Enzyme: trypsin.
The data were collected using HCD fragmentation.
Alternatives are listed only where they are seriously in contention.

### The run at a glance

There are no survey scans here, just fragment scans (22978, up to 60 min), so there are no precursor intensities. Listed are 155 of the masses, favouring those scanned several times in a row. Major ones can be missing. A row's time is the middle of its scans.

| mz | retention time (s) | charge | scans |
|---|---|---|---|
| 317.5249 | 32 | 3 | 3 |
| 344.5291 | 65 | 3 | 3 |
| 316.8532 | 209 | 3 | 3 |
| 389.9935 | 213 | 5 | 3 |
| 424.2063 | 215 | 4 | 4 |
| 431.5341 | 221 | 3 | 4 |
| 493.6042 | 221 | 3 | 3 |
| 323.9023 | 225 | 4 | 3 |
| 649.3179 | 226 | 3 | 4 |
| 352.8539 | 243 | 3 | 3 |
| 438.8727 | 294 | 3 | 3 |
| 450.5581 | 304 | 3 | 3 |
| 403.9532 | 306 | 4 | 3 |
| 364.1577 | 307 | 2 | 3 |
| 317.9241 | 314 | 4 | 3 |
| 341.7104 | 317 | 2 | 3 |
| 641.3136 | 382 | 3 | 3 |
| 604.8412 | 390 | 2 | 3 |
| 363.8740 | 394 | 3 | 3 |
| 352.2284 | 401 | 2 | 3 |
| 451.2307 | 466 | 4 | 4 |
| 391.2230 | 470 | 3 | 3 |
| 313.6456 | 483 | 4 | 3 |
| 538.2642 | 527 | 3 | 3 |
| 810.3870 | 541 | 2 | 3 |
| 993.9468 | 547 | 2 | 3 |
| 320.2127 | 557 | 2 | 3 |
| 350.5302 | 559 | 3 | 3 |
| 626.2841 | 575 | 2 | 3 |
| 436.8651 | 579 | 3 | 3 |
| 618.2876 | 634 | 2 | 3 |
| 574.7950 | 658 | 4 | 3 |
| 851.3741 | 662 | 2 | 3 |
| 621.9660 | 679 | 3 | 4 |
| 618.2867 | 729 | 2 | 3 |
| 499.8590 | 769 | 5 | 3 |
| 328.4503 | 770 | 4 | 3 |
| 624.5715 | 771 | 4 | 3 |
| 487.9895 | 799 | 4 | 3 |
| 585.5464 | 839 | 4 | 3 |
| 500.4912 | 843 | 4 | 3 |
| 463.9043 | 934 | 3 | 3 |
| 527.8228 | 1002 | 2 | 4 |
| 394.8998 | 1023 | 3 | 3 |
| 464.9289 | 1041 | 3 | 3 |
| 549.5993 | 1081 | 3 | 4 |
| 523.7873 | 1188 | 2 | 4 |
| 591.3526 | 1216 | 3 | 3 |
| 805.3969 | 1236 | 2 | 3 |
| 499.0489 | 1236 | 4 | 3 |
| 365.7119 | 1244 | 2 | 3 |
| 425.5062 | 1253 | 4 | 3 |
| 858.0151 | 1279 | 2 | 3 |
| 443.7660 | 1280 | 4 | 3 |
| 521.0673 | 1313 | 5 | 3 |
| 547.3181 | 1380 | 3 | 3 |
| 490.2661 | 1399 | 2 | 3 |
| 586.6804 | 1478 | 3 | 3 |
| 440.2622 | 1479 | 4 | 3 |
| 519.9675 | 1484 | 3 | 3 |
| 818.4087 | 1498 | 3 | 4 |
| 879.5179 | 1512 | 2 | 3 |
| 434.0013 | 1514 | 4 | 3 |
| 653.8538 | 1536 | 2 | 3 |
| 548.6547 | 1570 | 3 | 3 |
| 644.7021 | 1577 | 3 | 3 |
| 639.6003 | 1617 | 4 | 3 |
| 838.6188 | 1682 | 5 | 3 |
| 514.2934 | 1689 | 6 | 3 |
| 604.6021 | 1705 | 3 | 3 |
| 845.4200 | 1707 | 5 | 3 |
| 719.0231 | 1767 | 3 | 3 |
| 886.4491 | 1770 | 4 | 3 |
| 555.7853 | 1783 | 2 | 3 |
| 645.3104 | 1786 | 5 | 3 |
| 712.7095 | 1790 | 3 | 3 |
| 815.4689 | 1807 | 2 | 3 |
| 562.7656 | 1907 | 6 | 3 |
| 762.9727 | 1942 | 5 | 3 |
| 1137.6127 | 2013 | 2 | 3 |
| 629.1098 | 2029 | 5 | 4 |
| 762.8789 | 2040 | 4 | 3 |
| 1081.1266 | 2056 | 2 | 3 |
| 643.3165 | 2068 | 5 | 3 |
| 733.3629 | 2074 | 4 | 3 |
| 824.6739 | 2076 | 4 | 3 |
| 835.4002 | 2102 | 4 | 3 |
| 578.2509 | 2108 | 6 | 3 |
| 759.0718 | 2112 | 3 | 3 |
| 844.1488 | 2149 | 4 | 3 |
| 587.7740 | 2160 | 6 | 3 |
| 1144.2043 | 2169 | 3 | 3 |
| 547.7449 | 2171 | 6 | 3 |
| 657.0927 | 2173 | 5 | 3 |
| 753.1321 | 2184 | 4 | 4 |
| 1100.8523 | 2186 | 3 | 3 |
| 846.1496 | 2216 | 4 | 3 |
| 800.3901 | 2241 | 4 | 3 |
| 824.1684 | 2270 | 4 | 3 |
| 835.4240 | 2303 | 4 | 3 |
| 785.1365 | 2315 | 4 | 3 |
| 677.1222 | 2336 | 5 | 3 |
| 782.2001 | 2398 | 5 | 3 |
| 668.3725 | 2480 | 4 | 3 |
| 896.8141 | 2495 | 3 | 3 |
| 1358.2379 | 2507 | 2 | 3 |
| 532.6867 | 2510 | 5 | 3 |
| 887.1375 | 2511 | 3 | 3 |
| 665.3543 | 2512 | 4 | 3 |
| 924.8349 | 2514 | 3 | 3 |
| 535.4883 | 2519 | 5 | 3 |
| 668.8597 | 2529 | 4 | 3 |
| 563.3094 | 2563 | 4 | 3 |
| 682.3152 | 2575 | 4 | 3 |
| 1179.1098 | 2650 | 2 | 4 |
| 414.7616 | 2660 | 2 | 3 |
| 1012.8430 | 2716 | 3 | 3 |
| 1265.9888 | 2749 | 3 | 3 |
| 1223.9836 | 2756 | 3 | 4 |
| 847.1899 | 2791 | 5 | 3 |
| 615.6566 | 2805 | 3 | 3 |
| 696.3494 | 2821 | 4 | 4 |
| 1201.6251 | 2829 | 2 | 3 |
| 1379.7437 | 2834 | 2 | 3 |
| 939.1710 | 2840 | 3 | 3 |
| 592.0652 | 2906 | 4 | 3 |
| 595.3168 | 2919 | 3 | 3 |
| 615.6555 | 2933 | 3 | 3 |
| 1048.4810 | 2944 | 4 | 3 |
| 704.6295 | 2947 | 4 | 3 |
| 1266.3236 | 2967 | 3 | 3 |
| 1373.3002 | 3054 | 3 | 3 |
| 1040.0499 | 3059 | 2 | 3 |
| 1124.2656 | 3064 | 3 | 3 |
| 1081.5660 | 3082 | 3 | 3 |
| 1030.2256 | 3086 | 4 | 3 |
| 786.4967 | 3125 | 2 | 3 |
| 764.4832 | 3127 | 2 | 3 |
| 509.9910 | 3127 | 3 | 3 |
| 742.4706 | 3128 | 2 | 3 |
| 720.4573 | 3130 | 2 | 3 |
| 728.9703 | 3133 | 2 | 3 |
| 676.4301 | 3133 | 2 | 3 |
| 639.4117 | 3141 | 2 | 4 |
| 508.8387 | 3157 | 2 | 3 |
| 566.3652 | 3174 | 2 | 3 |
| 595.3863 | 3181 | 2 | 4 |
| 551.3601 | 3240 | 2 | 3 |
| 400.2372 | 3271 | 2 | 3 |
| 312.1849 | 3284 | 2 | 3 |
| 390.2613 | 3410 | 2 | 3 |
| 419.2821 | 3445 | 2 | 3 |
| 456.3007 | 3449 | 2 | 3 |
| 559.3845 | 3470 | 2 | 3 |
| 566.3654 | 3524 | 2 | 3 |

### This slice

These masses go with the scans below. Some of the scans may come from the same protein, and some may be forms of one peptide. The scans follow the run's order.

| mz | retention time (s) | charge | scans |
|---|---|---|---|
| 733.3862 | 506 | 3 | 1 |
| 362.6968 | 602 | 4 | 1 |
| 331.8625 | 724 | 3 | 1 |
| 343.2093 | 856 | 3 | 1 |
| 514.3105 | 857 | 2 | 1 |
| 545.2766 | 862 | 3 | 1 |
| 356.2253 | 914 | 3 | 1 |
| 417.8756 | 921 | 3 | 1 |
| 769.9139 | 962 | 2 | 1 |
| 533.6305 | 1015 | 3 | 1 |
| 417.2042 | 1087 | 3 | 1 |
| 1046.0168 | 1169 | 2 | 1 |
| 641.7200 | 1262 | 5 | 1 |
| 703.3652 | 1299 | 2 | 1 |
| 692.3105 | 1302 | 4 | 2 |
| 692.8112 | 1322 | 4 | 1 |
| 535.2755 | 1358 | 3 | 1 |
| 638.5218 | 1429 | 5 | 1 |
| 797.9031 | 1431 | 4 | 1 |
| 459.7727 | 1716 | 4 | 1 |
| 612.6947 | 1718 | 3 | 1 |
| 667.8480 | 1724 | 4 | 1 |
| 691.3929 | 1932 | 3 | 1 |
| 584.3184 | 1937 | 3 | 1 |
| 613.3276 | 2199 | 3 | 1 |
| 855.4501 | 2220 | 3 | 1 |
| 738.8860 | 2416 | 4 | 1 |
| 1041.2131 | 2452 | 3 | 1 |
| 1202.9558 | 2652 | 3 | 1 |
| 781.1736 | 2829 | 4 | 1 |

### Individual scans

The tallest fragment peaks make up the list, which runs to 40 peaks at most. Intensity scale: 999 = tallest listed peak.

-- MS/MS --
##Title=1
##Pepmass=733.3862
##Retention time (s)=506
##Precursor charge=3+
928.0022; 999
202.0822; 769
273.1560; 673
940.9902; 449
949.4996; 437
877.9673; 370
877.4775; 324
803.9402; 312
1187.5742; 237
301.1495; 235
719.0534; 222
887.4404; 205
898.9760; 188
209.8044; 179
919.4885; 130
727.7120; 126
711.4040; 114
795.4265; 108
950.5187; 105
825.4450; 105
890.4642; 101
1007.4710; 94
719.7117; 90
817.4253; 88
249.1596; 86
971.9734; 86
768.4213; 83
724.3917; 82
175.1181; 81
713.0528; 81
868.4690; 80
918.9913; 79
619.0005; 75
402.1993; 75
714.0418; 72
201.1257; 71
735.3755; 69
Identified fragments: 825.4450 = y14^2+; 898.9760 = y15^2+; 949.4996 = y16^2+; 202.0822 = b3; 301.1495 = b4; 402.1993 = b5; 1187.5742 = b12; 890.4642 = y15-NH3^2+; 940.9902 = y16-NH3^2+; 273.1560 = a4; 727.7120 = prec-NH3^3+
Top candidate: SGGVTFAARPQDHSQK[+43.0058]VNKK
Match probability: 20%
Competing matches: SGGVTFAARPQDHSQKVNK[+43.0058]K (confidence 15%)

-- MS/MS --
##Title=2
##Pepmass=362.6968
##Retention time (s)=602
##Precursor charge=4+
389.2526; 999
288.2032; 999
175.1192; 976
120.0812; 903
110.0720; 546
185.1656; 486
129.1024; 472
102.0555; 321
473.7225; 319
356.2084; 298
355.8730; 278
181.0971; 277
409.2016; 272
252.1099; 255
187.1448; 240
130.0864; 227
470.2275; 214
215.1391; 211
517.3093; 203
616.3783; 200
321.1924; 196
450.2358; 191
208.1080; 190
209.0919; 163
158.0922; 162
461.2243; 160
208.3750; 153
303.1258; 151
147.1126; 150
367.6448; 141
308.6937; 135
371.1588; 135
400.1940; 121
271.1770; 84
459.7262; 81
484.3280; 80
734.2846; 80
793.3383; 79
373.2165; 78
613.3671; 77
Identified fragments: 175.1192 = y1; 288.2032 = y2; 389.2526 = y3; 450.2358 = y11^3+; 409.2016 = b7^2+; 473.7225 = b8^2+; 158.0922 = y1-NH3; 271.1770 = y2-NH3; 484.3280 = y4-H2O; 613.3671 = y5-H2O; 400.1940 = b7-H2O^2+; 185.1656 = a2; 187.1448 = int LT-CO; 215.1391 = int LT; 252.1099 = int HN; 102.0555 = imm. E; 110.0720 = imm. H
Top candidate: VLHNHSEELTLR
Match probability: 99%

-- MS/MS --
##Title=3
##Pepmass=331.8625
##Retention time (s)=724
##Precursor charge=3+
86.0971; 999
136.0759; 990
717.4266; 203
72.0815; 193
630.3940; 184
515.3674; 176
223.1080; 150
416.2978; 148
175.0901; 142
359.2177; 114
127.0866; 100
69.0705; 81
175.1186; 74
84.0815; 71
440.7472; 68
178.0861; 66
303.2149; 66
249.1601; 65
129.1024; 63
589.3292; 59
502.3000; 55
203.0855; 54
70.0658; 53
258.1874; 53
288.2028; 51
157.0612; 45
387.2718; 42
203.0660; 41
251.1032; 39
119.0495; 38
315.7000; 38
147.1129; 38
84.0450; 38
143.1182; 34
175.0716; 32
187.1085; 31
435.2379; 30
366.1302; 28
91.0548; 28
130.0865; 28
Identified fragments: 147.1129 = y1; 303.2149 = y2; 416.2978 = y3; 515.3674 = y4; 258.1874 = y4^2+; 630.3940 = y5; 315.7000 = y5^2+; 717.4266 = y6; 359.2177 = y6^2+; 440.7472 = y7^2+; 129.1024 = y1-H2O; 130.0865 = y1-NH3; 249.1601 = a2; 175.0716 = int SD-CO; 203.0660 = int SD; 223.1080 = int YS-CO; 251.1032 = int YS; 366.1302 = int YSD; 72.0815 = imm. V; 84.0815 = imm. K-NH3; 86.0971 = imm. L/I; 136.0759 = imm. Y
Top candidate: IYSDVLRK
Match probability: 99%

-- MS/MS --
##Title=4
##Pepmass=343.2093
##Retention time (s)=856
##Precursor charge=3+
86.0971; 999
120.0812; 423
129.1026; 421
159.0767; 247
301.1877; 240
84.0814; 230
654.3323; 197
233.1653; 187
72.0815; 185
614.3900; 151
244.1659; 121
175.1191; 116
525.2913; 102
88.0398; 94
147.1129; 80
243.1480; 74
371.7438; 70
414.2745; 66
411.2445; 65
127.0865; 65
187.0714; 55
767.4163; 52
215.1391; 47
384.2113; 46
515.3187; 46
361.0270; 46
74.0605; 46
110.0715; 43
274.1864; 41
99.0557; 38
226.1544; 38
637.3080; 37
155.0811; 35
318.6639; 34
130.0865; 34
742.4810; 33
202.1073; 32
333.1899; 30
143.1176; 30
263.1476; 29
Identified fragments: 147.1129 = y1; 74.0605 = y1^2+; 244.1659 = y2; 301.1877 = y3; 414.2745 = y4; 515.3187 = y5; 614.3900 = y6; 742.4810 = y7; 371.7438 = y7^2+; 187.0714 = b2; 129.1026 = y1-H2O; 130.0865 = y1-NH3; 226.1544 = y2-H2O; 88.0398 = a1; 159.0767 = a2; 127.0865 = int GP-CO; 155.0811 = int GP; 215.1391 = int TL; 72.0815 = imm. V; 84.0814 = imm. K-NH3; 86.0971 = imm. L/I
Top candidate: DAVKVTLGPK
Match probability: 99%

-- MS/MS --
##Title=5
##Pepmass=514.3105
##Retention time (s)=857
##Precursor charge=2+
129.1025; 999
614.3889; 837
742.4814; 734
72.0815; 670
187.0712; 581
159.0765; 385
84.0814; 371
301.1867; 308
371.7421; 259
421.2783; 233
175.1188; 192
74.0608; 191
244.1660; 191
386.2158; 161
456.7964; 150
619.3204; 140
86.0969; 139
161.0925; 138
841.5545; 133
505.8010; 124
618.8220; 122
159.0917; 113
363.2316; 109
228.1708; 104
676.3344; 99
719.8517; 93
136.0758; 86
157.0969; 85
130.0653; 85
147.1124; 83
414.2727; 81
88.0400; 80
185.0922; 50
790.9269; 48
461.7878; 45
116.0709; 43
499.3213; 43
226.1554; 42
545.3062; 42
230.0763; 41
The same neutral mass as scan 4, at another charge and at about the same time. Recurring here: scan 4's b2, y1, y2, y3, y4, y6, y7 and y7^2+.
Identified fragments: 147.1124 = y1; 244.1660 = y2; 301.1867 = y3; 414.2727 = y4; 614.3889 = y6; 742.4814 = y7; 371.7421 = y7^2+; 841.5545 = y8; 421.2783 = y8^2+; 456.7964 = y9^2+; 187.0712 = b2; 129.1025 = y1-H2O; 226.1554 = y2-H2O; 363.2316 = y7-NH3^2+; 88.0400 = a1; 159.0765 = a2; 505.8010 = prec-NH3^2+; 228.1708 = int VK; 72.0815 = imm. V; 74.0608 = imm. T; 84.0814 = imm. K-NH3; 86.0969 = imm. L/I
Top candidate: DAVKVTLGPK
Match probability: 99%

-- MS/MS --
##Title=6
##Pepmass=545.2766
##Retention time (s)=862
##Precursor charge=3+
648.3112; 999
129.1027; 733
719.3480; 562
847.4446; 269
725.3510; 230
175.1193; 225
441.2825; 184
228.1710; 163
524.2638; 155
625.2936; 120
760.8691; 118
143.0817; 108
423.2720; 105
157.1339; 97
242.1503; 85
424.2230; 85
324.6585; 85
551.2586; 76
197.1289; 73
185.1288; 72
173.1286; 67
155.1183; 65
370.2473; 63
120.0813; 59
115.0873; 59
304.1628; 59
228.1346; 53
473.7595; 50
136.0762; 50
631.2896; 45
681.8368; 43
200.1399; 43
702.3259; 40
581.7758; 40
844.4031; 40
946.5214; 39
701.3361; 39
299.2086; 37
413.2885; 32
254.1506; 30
Identified fragments: 175.1193 = y1; 304.1628 = y2; 524.2638 = y9^2+; 581.7758 = y10^2+; 625.2936 = y11^2+; 681.8368 = y12^2+; 725.3510 = y13^2+; 760.8691 = y14^2+; 185.1288 = b2; 254.1506 = b3-H2O; 157.1339 = a2
Top candidate: IASLSDSVSNAREER
Match probability: 99%

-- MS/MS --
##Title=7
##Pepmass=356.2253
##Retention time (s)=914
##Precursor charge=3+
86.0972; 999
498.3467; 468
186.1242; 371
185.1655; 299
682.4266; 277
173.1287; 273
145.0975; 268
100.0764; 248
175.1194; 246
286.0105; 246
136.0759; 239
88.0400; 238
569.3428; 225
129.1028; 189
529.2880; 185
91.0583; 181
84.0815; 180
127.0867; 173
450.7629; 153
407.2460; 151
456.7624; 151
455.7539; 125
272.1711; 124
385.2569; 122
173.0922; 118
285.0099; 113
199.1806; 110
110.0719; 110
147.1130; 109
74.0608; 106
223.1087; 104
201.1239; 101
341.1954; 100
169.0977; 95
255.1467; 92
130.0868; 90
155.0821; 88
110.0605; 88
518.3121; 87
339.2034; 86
Identified fragments: 147.1130 = y1; 74.0608 = y1^2+; 569.3428 = y5; 682.4266 = y6; 173.0922 = b2; 129.1028 = y1-H2O; 130.0868 = y1-NH3; 155.0821 = b2-H2O; 145.0975 = a2; 84.0815 = imm. K-NH3; 86.0972 = imm. L/I; 110.0719 = imm. H
Top candidate: ATVILAHTIK
Match probability: 90%

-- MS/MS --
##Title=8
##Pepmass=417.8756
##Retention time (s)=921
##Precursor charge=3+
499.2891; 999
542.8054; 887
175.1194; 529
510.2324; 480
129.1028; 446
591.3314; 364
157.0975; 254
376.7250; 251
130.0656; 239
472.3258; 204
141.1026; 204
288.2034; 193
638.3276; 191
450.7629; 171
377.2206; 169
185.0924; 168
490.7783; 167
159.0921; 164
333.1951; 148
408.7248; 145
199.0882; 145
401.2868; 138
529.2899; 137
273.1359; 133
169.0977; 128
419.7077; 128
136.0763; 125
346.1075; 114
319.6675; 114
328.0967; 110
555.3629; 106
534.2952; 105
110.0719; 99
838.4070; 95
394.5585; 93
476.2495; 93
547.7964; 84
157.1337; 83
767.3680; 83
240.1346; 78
Identified fragments: 175.1194 = y1; 510.2324 = y4; 638.3276 = y5; 319.6675 = y5^2+; 767.3680 = y6; 838.4070 = y7; 419.7077 = y7^2+; 476.2495 = y8^2+; 273.1359 = a2; 136.0763 = imm. Y; 159.0921 = imm. W
Top candidate: NWLAEKGYDR
Match probability: 99%

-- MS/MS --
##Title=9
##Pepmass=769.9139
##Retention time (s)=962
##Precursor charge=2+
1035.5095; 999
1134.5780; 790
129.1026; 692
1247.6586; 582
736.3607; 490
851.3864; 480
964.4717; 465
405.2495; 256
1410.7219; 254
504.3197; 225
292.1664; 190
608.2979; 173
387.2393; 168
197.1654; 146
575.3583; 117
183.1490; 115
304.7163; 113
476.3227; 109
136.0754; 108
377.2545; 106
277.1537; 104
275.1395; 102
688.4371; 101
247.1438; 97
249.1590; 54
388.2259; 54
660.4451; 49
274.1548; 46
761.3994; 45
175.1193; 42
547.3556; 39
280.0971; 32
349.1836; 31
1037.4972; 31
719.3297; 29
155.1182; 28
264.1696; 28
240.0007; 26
Identified fragments: 175.1193 = y1; 349.1836 = y3; 608.2979 = y6; 736.3607 = y7; 851.3864 = y8; 964.4717 = y9; 1035.5095 = y10; 1134.5780 = y11; 1247.6586 = y12; 1410.7219 = y13; 292.1664 = b2; 405.2495 = b3; 504.3197 = b4; 575.3583 = b5; 688.4371 = b6; 719.3297 = y7-NH3; 274.1548 = b2-H2O; 275.1395 = b2-NH3; 387.2393 = b3-H2O; 388.2259 = b3-NH3; 264.1696 = a2; 377.2545 = a3; 476.3227 = a4; 660.4451 = a6; 761.3994 = prec-NH3^2+; 249.1590 = int YI-CO; 277.1537 = int YI; 136.0754 = imm. Y
Top candidate: KYIVALDQGTTSSR
Match probability: 99%

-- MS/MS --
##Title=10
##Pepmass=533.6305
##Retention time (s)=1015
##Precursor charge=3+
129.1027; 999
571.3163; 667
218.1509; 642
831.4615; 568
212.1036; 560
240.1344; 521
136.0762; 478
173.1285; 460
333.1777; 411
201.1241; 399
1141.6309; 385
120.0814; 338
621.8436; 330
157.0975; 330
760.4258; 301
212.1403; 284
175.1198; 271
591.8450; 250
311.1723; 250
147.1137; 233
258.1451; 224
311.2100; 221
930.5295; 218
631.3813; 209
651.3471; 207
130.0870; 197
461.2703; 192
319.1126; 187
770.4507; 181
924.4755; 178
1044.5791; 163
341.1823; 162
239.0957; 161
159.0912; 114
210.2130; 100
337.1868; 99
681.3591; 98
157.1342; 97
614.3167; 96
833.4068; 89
Identified fragments: 147.1137 = y1; 218.1509 = y2; 333.1777 = y3; 461.2703 = y4; 631.3813 = y6; 760.4258 = y7; 831.4615 = y8; 930.5295 = y9; 1044.5791 = y10; 1141.6309 = y11; 571.3163 = y11^2+; 621.8436 = y12^2+; 157.0975 = b2; 258.1451 = b3; 130.0870 = y1-NH3; 201.1241 = y2-NH3; 240.1344 = b3-H2O; 651.3471 = b7-H2O; 129.1027 = a2; 212.1036 = int PN; 311.1723 = int PNV
Top candidate: VGTVTPNVAEAVKN[+0.9840]AK
Match probability: 99%

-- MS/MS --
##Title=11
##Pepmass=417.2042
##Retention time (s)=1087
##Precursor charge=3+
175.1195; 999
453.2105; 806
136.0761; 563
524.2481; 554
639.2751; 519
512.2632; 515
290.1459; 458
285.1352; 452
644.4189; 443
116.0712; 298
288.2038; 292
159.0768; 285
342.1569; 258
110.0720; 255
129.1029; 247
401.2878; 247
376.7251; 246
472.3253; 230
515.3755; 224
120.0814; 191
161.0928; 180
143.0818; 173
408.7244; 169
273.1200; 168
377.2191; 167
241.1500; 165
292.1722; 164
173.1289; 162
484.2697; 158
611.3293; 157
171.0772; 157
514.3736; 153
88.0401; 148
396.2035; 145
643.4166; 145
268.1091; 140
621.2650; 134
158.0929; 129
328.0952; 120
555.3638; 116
Identified fragments: 175.1195 = y1; 290.1459 = y2; 453.2105 = y3; 524.2481 = y4; 639.2751 = y5; 285.1352 = b2; 342.1569 = b3; 512.2632 = b5; 611.3293 = b6; 158.0929 = y1-NH3; 273.1200 = y2-NH3; 621.2650 = y5-H2O; 484.2697 = a5; 88.0401 = imm. D; 110.0720 = imm. H; 120.0814 = imm. F; 136.0761 = imm. Y
Top candidate: FHGLGVDAYDR
Match probability: 99%

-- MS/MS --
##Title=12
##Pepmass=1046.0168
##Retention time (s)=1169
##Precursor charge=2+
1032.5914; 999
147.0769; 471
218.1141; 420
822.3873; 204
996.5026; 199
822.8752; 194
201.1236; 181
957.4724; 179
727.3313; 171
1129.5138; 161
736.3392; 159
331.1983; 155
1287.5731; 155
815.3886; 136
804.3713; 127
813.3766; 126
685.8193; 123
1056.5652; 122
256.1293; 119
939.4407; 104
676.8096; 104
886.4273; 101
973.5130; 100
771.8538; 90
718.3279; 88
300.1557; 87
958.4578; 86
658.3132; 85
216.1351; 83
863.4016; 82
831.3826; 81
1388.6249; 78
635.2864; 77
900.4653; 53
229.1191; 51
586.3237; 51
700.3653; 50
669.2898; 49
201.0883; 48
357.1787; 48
Identified fragments: 147.0769 = y1; 218.1141 = y2; 331.1983 = y3; 229.1191 = b2; 300.1557 = b3; 586.3237 = b6; 700.3653 = b7; 815.3886 = b8; 886.4273 = b9; 957.4724 = b10; 1129.5138 = b12; 1287.5731 = b14; 1388.6249 = b15; 831.3826 = b18^2+; 201.0883 = y2-NH3; 635.2864 = b14-H2O^2+; 685.8193 = b15-H2O^2+; 736.3392 = b16-H2O^2+; 771.8538 = b17-H2O^2+; 822.3873 = b18-H2O^2+; 822.8752 = b18-NH3^2+; 201.1236 = a2; 216.1351 = int SK
Top candidate: EVASKANDAAGDGTTTATVLAQ
Match probability: 99%

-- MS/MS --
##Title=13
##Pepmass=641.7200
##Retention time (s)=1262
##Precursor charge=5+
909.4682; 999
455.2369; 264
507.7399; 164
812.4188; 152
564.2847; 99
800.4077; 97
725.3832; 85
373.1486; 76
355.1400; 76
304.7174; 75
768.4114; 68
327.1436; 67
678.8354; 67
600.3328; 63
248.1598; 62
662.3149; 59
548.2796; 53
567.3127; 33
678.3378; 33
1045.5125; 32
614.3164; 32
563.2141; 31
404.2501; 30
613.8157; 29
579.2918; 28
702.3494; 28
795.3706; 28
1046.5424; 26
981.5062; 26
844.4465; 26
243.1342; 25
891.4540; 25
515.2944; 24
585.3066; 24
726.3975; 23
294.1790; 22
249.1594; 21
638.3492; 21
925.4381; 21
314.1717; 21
Identified fragments: 579.2918 = y5; 795.3706 = y7; 1045.5125 = y9; 702.3494 = y12^2+; 800.4077 = y14^2+; 507.7399 = b8^2+; 564.2847 = b9^2+; 613.8157 = b10^2+; 678.3378 = b11^2+; 515.2944 = y5-CH4SO; 844.4465 = y8-CH4SO; 981.5062 = y9-CH4SO; 768.4114 = y14-CH4SO^2+; 614.3164 = b10^2+ 13C
Top candidate: RIHYSQNDLVEYSPVTEKHLTDGM[+15.9949]TVR
Match probability: 90%
Likely co-fragmented peptide: EGWPSSAYGVTK (2+), giving 248.1598 = y2; 373.1486 = b3; 404.2501 = y4; 567.3127 = y5; 638.3492 = y6; 725.3832 = y7; 812.4188 = y8; 909.4682 = y9

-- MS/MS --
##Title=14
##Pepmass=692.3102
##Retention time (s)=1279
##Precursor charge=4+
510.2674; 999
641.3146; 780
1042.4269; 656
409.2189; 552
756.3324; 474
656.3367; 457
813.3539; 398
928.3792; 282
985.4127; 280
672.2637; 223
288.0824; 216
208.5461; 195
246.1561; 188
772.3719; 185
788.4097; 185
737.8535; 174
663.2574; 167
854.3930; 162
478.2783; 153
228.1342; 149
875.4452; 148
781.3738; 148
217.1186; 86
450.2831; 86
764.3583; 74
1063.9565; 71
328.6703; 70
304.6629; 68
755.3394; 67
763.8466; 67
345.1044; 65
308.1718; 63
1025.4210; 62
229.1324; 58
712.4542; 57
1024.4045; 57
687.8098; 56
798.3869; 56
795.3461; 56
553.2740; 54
Identified fragments: 246.1561 = y2; 409.2189 = y3; 510.2674 = y4; 641.3146 = y5; 756.3324 = y6; 813.3539 = y7; 928.3792 = y8; 985.4127 = y9; 1042.4269 = y10; 228.1342 = b3; 478.2783 = b5; 788.4097 = b7; 875.4452 = b8; 737.8535 = b14^2+; 781.3738 = b15^2+; 229.1324 = y2-NH3; 795.3461 = y7-H2O; 1024.4045 = y10-H2O; 772.3719 = b15-H2O^2+; 854.3930 = b16-NH3^2+; 450.2831 = a5; 687.8098 = prec-H2O^4+; 288.0824 = int N[+0.9840]GD; 308.1718 = int GLH; 345.1044 = int GN[+0.9840]GD
Top candidate: AVGLHYFSKGNGENSYGGN[+0.9840]GDMTYAR
Match probability: 99%

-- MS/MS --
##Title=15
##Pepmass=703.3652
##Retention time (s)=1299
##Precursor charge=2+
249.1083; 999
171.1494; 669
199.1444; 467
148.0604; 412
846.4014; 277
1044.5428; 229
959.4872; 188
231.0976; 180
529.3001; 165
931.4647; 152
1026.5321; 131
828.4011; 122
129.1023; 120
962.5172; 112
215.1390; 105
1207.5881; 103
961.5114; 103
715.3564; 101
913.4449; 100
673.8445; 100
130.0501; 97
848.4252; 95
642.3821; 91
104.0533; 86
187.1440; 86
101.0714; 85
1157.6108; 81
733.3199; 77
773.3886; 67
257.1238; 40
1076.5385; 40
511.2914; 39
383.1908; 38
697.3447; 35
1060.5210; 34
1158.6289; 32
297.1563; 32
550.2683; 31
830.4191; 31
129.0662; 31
Identified fragments: 148.0604 = y1; 249.1083 = y2; 1076.5385 = y10; 1207.5881 = y11; 199.1444 = b2; 773.3886 = b7; 830.4191 = b8; 931.4647 = b9; 1044.5428 = b10; 1157.6108 = b11; 130.0501 = y1-H2O; 231.0976 = y2-H2O; 913.4449 = b9-H2O; 1026.5321 = b10-H2O; 171.1494 = a2; 187.1440 = int TL-CO; 215.1390 = int TL; 104.0533 = imm. M
Top candidate: VVMGEKEGTLITE
Match probability: 99%

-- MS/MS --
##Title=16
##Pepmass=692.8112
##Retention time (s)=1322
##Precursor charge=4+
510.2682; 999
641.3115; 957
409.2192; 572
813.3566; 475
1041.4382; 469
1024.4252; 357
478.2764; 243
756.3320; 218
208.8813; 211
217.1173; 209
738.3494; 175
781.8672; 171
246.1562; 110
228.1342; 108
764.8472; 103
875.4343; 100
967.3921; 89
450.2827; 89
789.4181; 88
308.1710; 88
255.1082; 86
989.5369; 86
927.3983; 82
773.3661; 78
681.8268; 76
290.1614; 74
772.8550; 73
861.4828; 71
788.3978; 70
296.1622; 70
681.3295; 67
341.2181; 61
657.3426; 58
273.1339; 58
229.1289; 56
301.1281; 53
Identified fragments: 246.1562 = y2; 409.2192 = y3; 510.2682 = y4; 641.3115 = y5; 756.3320 = y6; 813.3566 = y7; 927.3983 = y8; 1041.4382 = y10; 228.1342 = b3; 341.2181 = b4; 478.2764 = b5; 788.3978 = b7; 875.4343 = b8; 681.3295 = b13^2+; 738.3494 = b14^2+; 781.8672 = b15^2+; 229.1289 = y2-NH3; 967.3921 = y9-NH3; 1024.4252 = y10-NH3; 772.8550 = b15-H2O^2+; 450.2827 = a5; 273.1339 = int HY-CO; 301.1281 = int HY; 308.1710 = int GLH; 681.8268 = b13^2+ 13C
Top candidate: AVGLHYFSKGN[+0.9840]GENSYGGNGDMTYAR selected as M+2
Match probability: 85%

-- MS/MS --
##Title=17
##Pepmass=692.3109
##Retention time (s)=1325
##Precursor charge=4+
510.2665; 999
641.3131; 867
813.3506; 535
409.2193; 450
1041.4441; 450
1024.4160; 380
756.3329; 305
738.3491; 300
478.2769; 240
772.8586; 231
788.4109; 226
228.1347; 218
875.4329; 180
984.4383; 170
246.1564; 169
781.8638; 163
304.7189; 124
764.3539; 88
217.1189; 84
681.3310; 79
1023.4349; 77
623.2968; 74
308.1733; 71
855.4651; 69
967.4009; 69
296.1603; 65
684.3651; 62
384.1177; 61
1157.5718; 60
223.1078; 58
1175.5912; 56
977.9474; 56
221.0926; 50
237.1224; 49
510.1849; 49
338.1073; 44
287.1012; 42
The same precursor as scan 14. A modification may sit on another residue here, which would move the fragments between the two sites. Shared peaks include scan 14's b7, b8, y2, y3, y4, y5, y6 and y7.
Identified fragments: 246.1564 = y2; 409.2193 = y3; 510.2665 = y4; 641.3131 = y5; 756.3329 = y6; 813.3506 = y7; 1041.4441 = y10; 228.1347 = b3; 478.2769 = b5; 788.4109 = b7; 875.4329 = b8; 1175.5912 = b11; 681.3310 = b13^2+; 738.3491 = b14^2+; 781.8638 = b15^2+; 623.2968 = y5-H2O; 967.4009 = y9-NH3; 1023.4349 = y10-H2O; 1024.4160 = y10-NH3; 1157.5718 = b11-H2O; 772.8586 = b15-H2O^2+; 221.0926 = int YG; 287.1012 = int NGD; 308.1733 = int GLH
Top candidate: AVGLHYFSKGN[+0.9840]GENSYGGNGDMTYAR
Match probability: 90%

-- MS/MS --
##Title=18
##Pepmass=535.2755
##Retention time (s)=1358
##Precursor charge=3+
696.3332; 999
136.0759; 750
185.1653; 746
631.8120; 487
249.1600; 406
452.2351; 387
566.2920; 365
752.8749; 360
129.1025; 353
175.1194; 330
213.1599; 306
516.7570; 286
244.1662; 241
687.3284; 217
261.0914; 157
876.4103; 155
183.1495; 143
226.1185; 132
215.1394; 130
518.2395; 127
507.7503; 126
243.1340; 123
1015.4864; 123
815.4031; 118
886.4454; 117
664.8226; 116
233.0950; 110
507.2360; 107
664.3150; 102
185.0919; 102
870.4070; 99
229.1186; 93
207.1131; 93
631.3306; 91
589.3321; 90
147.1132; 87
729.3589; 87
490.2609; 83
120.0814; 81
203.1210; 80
Identified fragments: 175.1194 = y1; 452.2351 = y8^2+; 516.7570 = y9^2+; 566.2920 = y10^2+; 631.8120 = y11^2+; 696.3332 = y12^2+; 752.8749 = y13^2+; 213.1599 = b2; 815.4031 = y7-NH3; 886.4454 = y8-NH3; 1015.4864 = y9-NH3; 507.7503 = y9-H2O^2+; 687.3284 = y12-H2O^2+; 185.1653 = a2; 215.1394 = int LE-CO; 229.1186 = int VE; 233.0950 = int EM-CO; 243.1340 = int LE; 261.0914 = int EM
Top candidate: VLEMVEAGSELRDR
Match probability: 99%

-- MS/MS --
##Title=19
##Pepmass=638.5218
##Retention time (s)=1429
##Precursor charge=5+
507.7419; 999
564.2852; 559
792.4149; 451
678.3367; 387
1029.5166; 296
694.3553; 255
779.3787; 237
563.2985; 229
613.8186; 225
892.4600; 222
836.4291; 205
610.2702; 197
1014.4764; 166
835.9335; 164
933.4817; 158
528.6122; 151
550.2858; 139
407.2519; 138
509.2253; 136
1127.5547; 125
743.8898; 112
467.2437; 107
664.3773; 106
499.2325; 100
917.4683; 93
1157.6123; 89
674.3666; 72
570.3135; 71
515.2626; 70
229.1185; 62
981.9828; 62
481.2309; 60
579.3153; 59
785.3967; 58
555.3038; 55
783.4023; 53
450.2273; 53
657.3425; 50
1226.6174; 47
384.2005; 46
Against scan 13, this peptide measures about 15.99 Da lighter. Recurring here: scan 13's b8^2+, b9^2+ and b10^2+. Shifted by that mass, divided by the ion's charge: scan 13's y5 to 563.2985, y7 to 779.3787, y9 to 1029.5166, y12^2+ to 694.3553, y14^2+ to 792.4149.
Identified fragments: 563.2985 = y5; 779.3787 = y7; 892.4600 = y8; 1029.5166 = y9; 515.2626 = y9^2+; 1157.6123 = y10; 579.3153 = y10^2+; 694.3553 = y12^2+; 743.8898 = y13^2+; 792.4149 = y14^2+; 528.6122 = y14^3+; 835.9335 = y15^2+; 917.4683 = y16^2+; 981.9828 = y17^2+; 407.2519 = b3; 570.3135 = b4; 657.3425 = b5; 785.3967 = b6; 450.2273 = b7^2+; 1014.4764 = b8; 507.7419 = b8^2+; 1127.5547 = b9; 564.2852 = b9^2+; 1226.6174 = b10; 613.8186 = b10^2+; 783.4023 = y14-H2O^2+; 384.2005 = b6-H2O^2+; 499.2325 = b8-NH3^2+; 229.1185 = int DL; 836.4291 = y15^2+ 13C
Top candidate: RIHYSQNDLVEYSPVTEKHLTDGMTVR
Match probability: 99%

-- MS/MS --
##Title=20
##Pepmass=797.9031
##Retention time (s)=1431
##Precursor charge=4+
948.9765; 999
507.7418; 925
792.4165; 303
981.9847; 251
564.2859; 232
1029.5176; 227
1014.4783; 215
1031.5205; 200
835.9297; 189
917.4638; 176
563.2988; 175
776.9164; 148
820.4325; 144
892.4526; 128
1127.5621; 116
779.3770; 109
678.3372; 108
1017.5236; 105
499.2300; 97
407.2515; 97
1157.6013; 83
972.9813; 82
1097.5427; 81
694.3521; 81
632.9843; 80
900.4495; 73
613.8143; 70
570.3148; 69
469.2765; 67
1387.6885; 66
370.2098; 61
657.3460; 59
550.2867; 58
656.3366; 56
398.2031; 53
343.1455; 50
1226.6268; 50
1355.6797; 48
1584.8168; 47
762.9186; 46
Same neutral mass as scan 19, at another charge and at about the same time. The peaks in common include scan 19's y8, y9, y10, y12^2+, y14^2+, y15^2+, y16^2+ and y17^2+.
Identified fragments: 563.2988 = y5; 779.3770 = y7; 892.4526 = y8; 1029.5176 = y9; 1157.6013 = y10; 1387.6885 = y12; 694.3521 = y12^2+; 792.4165 = y14^2+; 835.9297 = y15^2+; 917.4638 = y16^2+; 981.9847 = y17^2+; 1031.5205 = y18^2+; 407.2515 = b3; 570.3148 = b4; 657.3460 = b5; 1014.4783 = b8; 507.7418 = b8^2+; 1127.5621 = b9; 564.2859 = b9^2+; 1226.6268 = b10; 613.8143 = b10^2+; 1355.6797 = b11; 972.9813 = y17-H2O^2+; 499.2300 = b8-NH3^2+
Top candidate: RIHYSQNDLVEYSPVTEKHLTDGMTVR
Match probability: 99%

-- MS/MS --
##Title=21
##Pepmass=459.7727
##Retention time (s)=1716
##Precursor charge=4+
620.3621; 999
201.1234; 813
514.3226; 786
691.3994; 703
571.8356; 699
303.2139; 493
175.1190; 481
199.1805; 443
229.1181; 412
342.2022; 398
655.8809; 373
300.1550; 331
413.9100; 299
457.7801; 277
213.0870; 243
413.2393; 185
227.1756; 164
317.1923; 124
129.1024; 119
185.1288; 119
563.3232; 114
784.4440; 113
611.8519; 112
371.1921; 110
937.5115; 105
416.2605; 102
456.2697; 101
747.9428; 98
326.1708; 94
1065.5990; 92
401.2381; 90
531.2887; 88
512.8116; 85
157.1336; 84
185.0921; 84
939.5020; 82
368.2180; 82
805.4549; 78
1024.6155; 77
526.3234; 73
Identified fragments: 175.1190 = y1; 303.2139 = y2; 401.2381 = y6^2+; 457.7801 = y7^2+; 514.3226 = y8^2+; 571.8356 = y9^2+; 620.3621 = y10^2+; 413.9100 = y10^3+; 655.8809 = y11^2+; 691.3994 = y12^2+; 747.9428 = y13^2+; 805.4549 = y14^2+; 227.1756 = b2; 342.2022 = b3; 526.3234 = b5; 784.4440 = y6-NH3; 563.3232 = y9-NH3^2+; 611.8519 = y10-NH3^2+; 199.1805 = a2; 157.1336 = int LA-CO; 185.0921 = int PD-CO; 185.1288 = int LA; 201.1234 = int LD-CO; 213.0870 = int PD; 229.1181 = int LD; 300.1550 = int DLA; 326.1708 = int PDI; 371.1921 = int DLAA; 413.2393 = int LDLA
Top candidate: LLDLAAPDIIVRNEKR
Match probability: 99%

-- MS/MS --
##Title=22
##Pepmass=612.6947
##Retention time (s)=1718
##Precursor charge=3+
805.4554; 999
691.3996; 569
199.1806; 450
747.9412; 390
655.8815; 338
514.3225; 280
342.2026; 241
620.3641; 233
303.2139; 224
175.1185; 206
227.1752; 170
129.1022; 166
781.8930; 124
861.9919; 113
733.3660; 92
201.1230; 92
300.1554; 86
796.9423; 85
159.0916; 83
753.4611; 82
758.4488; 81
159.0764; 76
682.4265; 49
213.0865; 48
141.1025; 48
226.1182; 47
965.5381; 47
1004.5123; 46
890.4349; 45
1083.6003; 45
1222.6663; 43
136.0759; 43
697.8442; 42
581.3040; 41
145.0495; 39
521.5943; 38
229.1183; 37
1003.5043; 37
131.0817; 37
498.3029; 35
The same neutral mass as scan 21, at another charge and at about the same time. Recurring here: that scan's y1, y2, y8^2+, y10^2+, y11^2+, y12^2+, y13^2+ and y14^2+.
Identified fragments: 175.1185 = y1; 303.2139 = y2; 514.3225 = y8^2+; 620.3641 = y10^2+; 655.8815 = y11^2+; 691.3996 = y12^2+; 747.9412 = y13^2+; 805.4554 = y14^2+; 861.9919 = y15^2+; 227.1752 = b2; 342.2026 = b3; 796.9423 = y14-NH3^2+; 199.1806 = a2; 201.1230 = int LD-CO; 213.0865 = int PD; 229.1183 = int LD; 300.1554 = int DLA
Top candidate: LLDLAAPDIIVRNEKR
Match probability: 99%

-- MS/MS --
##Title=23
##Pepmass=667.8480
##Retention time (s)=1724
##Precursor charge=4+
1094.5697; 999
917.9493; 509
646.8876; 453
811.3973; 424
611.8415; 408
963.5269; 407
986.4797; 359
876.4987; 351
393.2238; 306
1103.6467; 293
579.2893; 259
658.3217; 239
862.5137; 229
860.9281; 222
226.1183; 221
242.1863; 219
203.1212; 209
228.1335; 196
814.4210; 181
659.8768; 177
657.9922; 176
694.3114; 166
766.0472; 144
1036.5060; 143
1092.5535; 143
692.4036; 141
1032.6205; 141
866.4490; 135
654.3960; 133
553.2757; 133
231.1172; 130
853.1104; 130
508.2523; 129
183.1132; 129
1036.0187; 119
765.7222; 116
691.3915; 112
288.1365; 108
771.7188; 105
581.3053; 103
Identified fragments: 393.2238 = y3; 508.2523 = y4; 579.2893 = y5; 694.3114 = y6; 811.3973 = y14^2+; 860.9281 = y15^2+; 917.9493 = y16^2+; 986.4797 = y17^2+; 657.9922 = y17^3+; 1036.0187 = y18^2+; 1092.5535 = y19^2+; 771.7188 = y20^3+; 814.4210 = y21^3+; 228.1335 = b2; 658.3217 = y17^3+ 13C
Top candidate: LNKELVHNVALRVEETEDADAFR
Match probability: 99%

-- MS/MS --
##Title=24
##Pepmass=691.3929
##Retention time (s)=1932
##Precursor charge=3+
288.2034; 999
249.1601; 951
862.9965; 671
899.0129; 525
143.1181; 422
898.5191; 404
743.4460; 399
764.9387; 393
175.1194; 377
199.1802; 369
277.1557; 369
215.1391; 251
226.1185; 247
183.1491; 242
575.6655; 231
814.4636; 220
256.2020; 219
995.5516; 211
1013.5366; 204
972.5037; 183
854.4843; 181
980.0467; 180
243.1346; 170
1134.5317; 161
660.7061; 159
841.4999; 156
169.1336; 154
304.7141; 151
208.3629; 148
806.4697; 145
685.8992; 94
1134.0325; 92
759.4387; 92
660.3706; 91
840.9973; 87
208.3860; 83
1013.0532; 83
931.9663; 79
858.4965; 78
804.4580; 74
Identified fragments: 175.1194 = y1; 685.8992 = y11^2+; 764.9387 = y13^2+; 814.4636 = y14^2+; 862.9965 = y15^2+; 575.6655 = y15^3+; 898.5191 = y16^2+; 980.0467 = y17^2+; 277.1557 = b2; 854.4843 = y15-NH3^2+; 249.1601 = a2; 899.0129 = y16^2+ 13C
Top candidate: IYAPVGTHETLLAYLVRR
Match probability: 90%

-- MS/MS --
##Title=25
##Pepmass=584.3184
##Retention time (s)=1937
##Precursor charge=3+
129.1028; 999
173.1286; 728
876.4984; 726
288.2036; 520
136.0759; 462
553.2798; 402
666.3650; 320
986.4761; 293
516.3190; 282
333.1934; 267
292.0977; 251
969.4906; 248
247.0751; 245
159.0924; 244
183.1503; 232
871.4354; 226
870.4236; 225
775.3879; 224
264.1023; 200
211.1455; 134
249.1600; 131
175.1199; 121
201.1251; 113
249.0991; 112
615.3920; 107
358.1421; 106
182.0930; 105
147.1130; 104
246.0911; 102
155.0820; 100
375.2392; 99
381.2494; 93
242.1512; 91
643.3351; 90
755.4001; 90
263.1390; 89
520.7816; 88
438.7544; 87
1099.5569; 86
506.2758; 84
Identified fragments: 175.1199 = y1; 506.2758 = y4; 643.3351 = y5; 986.4761 = y8; 1099.5569 = y9; 375.2392 = b3; 136.0759 = imm. Y
Top candidate: FKVYLIDEVHMLSR selected as M+1
Match probability: 95%

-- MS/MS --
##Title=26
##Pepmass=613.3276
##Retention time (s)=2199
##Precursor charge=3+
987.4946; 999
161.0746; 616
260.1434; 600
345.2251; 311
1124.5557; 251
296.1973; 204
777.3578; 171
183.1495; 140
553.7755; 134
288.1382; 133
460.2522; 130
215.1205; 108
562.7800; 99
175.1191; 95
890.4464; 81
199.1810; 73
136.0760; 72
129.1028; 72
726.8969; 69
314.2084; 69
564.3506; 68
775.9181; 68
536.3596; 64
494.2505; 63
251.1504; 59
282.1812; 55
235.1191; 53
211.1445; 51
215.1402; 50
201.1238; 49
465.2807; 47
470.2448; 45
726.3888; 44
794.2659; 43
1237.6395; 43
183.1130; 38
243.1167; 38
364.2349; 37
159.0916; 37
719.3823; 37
Identified fragments: 175.1191 = y1; 345.2251 = y3; 460.2522 = y4; 777.3578 = y7; 890.4464 = y8; 987.4946 = y9; 494.2505 = y9^2+; 1124.5557 = y10; 562.7800 = y10^2+; 1237.6395 = y11; 726.3888 = y13^2+; 775.9181 = y14^2+; 288.1382 = b2; 553.7755 = y10-H2O^2+; 470.2448 = b4-H2O; 161.0746 = a1; 260.1434 = a2; 183.1130 = int VT-H2O; 183.1495 = int PI-CO; 201.1238 = int VT; 211.1445 = int PI; 215.1402 = int TL; 235.1191 = int HP; 251.1504 = int IH; 282.1812 = int PIA; 296.1973 = int VTL-H2O; 314.2084 = int VTL; 364.2349 = int LIH; 465.2807 = int TLIH; 726.8969 = y13^2+ 13C
Top candidate: [+57.0215]-MVVTLIHPIAMDDGLR
Match probability: 65%
Competing matches: M[+57.0215]VVTLIHPIAMDDGLR (confidence 5%)

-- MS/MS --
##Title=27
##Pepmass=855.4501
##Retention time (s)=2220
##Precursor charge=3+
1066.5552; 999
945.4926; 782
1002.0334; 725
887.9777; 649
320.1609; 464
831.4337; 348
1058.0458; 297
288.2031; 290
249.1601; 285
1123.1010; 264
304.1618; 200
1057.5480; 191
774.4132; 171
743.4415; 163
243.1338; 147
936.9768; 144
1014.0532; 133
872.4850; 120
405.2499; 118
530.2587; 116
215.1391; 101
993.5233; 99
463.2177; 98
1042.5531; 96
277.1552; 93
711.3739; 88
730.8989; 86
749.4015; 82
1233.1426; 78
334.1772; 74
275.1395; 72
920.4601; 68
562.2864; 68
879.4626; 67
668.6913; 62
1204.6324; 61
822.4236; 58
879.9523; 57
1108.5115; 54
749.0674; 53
Identified fragments: 304.1618 = y2; 530.2587 = y4; 920.4601 = y7; 730.8989 = y12^2+; 774.4132 = y13^2+; 831.4337 = y14^2+; 887.9777 = y15^2+; 945.4926 = y16^2+; 1002.0334 = y17^2+; 1123.1010 = y19^2+; 749.0674 = y19^3+; 1204.6324 = y20^2+; 1233.1426 = y21^2+; 320.1609 = b3; 562.2864 = b5; 822.4236 = y14-H2O^2+; 879.4626 = y15-NH3^2+; 936.9768 = y16-NH3^2+; 993.5233 = y17-NH3^2+; 215.1391 = int IE-CO; 243.1338 = int IE; 249.1601 = int YI-CO; 277.1552 = int YI; 334.1772 = int GYI; 463.2177 = int GYIE; 749.4015 = y19^3+ 13C
Top candidate: VGYIELDLNSGKILESFRPEER
Match probability: 99%

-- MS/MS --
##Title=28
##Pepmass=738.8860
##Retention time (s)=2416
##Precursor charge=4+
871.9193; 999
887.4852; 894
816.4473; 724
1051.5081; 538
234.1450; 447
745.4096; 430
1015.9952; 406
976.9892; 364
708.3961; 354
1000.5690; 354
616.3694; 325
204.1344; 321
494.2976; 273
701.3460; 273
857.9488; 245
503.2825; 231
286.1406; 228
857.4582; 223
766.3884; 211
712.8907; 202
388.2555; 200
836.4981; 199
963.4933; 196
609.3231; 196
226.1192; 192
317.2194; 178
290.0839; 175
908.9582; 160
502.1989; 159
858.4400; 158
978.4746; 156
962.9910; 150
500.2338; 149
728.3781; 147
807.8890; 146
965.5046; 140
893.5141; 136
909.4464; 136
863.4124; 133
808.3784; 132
Identified fragments: 204.1344 = y2; 317.2194 = y3; 388.2555 = y4; 503.2825 = y5; 616.3694 = y6; 745.4096 = y7; 816.4473 = y8; 887.4852 = y9; 1000.5690 = y10; 766.3884 = b8; 807.8890 = b16^2+; 871.9193 = b18^2+; 976.9892 = b20^2+; 728.3781 = y7-NH3; 863.4124 = b18-NH3^2+; 226.1192 = int AGP; 286.1406 = int ADV
Top candidate: AQASTHGIGKFADVAC[+57.0215]AGPLLAAELDALGK
Match probability: 90%

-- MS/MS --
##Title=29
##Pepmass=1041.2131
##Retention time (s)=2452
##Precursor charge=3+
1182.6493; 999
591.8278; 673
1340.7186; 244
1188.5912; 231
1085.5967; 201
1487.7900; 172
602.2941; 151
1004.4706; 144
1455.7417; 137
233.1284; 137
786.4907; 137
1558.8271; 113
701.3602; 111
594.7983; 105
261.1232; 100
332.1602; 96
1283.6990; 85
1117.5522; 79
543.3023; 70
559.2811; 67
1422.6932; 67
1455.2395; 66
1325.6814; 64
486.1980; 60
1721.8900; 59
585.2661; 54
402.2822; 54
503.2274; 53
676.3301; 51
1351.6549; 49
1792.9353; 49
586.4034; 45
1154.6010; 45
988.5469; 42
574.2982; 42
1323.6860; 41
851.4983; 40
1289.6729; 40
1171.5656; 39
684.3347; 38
Identified fragments: 402.2822 = y3; 586.4034 = y5; 786.4907 = y7; 988.5469 = y9; 1085.5967 = y10; 543.3023 = y10^2+; 1182.6493 = y11; 591.8278 = y11^2+; 1283.6990 = y12; 1340.7186 = y13; 1487.7900 = y14; 1558.8271 = y15; 1721.8900 = y16; 1792.9353 = y17; 1154.6010 = y22^2+; 1289.6729 = y25^2+; 1455.2395 = y28^2+; 1323.6860 = y13-NH3; 233.1284 = int PY-CO; 261.1232 = int PY; 332.1602 = int PYA; 503.2274 = int PYAGN; 602.2941 = int PYAGNV; 1455.7417 = y28^2+ 13C
Top candidate: VIPYAGNVVTSDIAYAFGTPPSDAEAIKVR
Match probability: 99%

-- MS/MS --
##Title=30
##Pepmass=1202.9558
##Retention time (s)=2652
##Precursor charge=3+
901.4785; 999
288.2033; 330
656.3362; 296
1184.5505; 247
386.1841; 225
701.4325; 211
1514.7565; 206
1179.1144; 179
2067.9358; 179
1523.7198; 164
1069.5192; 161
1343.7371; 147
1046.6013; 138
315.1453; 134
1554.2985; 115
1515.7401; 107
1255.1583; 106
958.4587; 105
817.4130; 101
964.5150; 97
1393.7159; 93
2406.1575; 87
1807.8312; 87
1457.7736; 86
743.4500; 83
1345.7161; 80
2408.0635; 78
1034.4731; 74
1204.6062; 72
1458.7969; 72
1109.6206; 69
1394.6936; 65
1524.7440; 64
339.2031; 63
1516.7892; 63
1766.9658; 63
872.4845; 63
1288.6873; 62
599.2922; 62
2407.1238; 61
Identified fragments: 1046.6013 = y9; 1343.7371 = y12; 1457.7736 = y13; 1766.9658 = y16; 1255.1583 = y24^2+; 1554.2985 = y29^2+; 315.1453 = b2; 386.1841 = b3
Top candidate: WQALPMLEQPVAAGEMSPVINPAEPKDIVGYVR selected as M+1
Match probability: 90%

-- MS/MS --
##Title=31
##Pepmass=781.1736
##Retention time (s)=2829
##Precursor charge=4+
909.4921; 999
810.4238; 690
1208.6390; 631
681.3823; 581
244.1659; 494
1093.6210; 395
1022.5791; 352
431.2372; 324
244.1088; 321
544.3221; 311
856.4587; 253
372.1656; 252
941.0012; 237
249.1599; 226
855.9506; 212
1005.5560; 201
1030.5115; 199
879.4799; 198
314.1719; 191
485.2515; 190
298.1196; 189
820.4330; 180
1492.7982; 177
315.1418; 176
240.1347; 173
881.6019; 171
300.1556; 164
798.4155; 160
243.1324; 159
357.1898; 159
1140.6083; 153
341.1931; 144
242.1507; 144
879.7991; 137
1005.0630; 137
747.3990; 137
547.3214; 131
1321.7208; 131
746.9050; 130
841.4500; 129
Identified fragments: 431.2372 = y3; 544.3221 = y4; 681.3823 = y5; 341.1931 = y5^2+; 810.4238 = y6; 909.4921 = y7; 1022.5791 = y8; 1093.6210 = y9; 1208.6390 = y10; 1321.7208 = y11; 1492.7982 = y13; 746.9050 = y13^2+; 820.4330 = y14^2+; 855.9506 = y15^2+; 941.0012 = y17^2+; 1005.0630 = y18^2+; 1140.6083 = y21^2+; 841.4500 = y23^3+; 357.1898 = b3; 485.2515 = b4; 1005.5560 = y8-NH3; 242.1507 = int QL; 243.1324 = int LE; 244.1088 = int GW; 300.1556 = int IDA; 314.1719 = int ELA; 372.1656 = int GWQ; 856.4587 = y15^2+ 13C
Top candidate: IGWQLELAAEKGIAFGNIDAIVEHIQQR selected as M+2
Match probability: 99%

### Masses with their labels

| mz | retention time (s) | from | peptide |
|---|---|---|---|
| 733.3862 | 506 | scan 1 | SGGVTFAARPQDHSQK[+43.0058]VNKK (only a guess) |
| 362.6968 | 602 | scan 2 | VLHNHSEELTLR |
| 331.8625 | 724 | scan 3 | IYSDVLRK |
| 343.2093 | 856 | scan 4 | DAVKVTLGPK |
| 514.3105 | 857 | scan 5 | DAVKVTLGPK |
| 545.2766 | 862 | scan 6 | IASLSDSVSNAREER |
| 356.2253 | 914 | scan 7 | ATVILAHTIK |
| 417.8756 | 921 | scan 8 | NWLAEKGYDR |
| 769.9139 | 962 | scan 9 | KYIVALDQGTTSSR |
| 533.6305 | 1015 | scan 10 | VGTVTPNVAEAVKN[+0.9840]AK |
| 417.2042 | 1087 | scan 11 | FHGLGVDAYDR |
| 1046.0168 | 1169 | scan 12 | EVASKANDAAGDGTTTATVLAQ |
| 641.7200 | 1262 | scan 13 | RIHYSQNDLVEYSPVTEKHLTDGM[+15.9949]TVR |
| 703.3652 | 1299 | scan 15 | VVMGEKEGTLITE |
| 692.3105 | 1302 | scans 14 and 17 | AVGLHYFSKGNGENSYGGN[+0.9840]GDMTYAR |
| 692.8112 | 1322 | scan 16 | AVGLHYFSKGN[+0.9840]GENSYGGNGDMTYAR selected as M+2 |
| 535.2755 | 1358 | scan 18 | VLEMVEAGSELRDR |
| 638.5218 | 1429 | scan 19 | RIHYSQNDLVEYSPVTEKHLTDGMTVR |
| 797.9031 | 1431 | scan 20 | RIHYSQNDLVEYSPVTEKHLTDGMTVR |
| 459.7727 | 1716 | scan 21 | LLDLAAPDIIVRNEKR |
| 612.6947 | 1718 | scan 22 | LLDLAAPDIIVRNEKR |
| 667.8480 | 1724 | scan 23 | LNKELVHNVALRVEETEDADAFR |
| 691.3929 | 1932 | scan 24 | IYAPVGTHETLLAYLVRR |
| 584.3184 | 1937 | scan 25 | FKVYLIDEVHMLSR selected as M+1 |
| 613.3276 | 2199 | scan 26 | [+57.0215]-MVVTLIHPIAMDDGLR (uncertain) |
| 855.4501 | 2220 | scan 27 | VGYIELDLNSGKILESFRPEER |
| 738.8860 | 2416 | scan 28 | AQASTHGIGKFADVAC[+57.0215]AGPLLAAELDALGK |
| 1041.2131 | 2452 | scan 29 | VIPYAGNVVTSDIAYAFGTPPSDAEAIKVR |
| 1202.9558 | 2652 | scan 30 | WQALPMLEQPVAAGEMSPVINPAEPKDIVGYVR selected as M+1 |
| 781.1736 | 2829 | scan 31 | IGWQLELAAEKGIAFGNIDAIVEHIQQR selected as M+2 |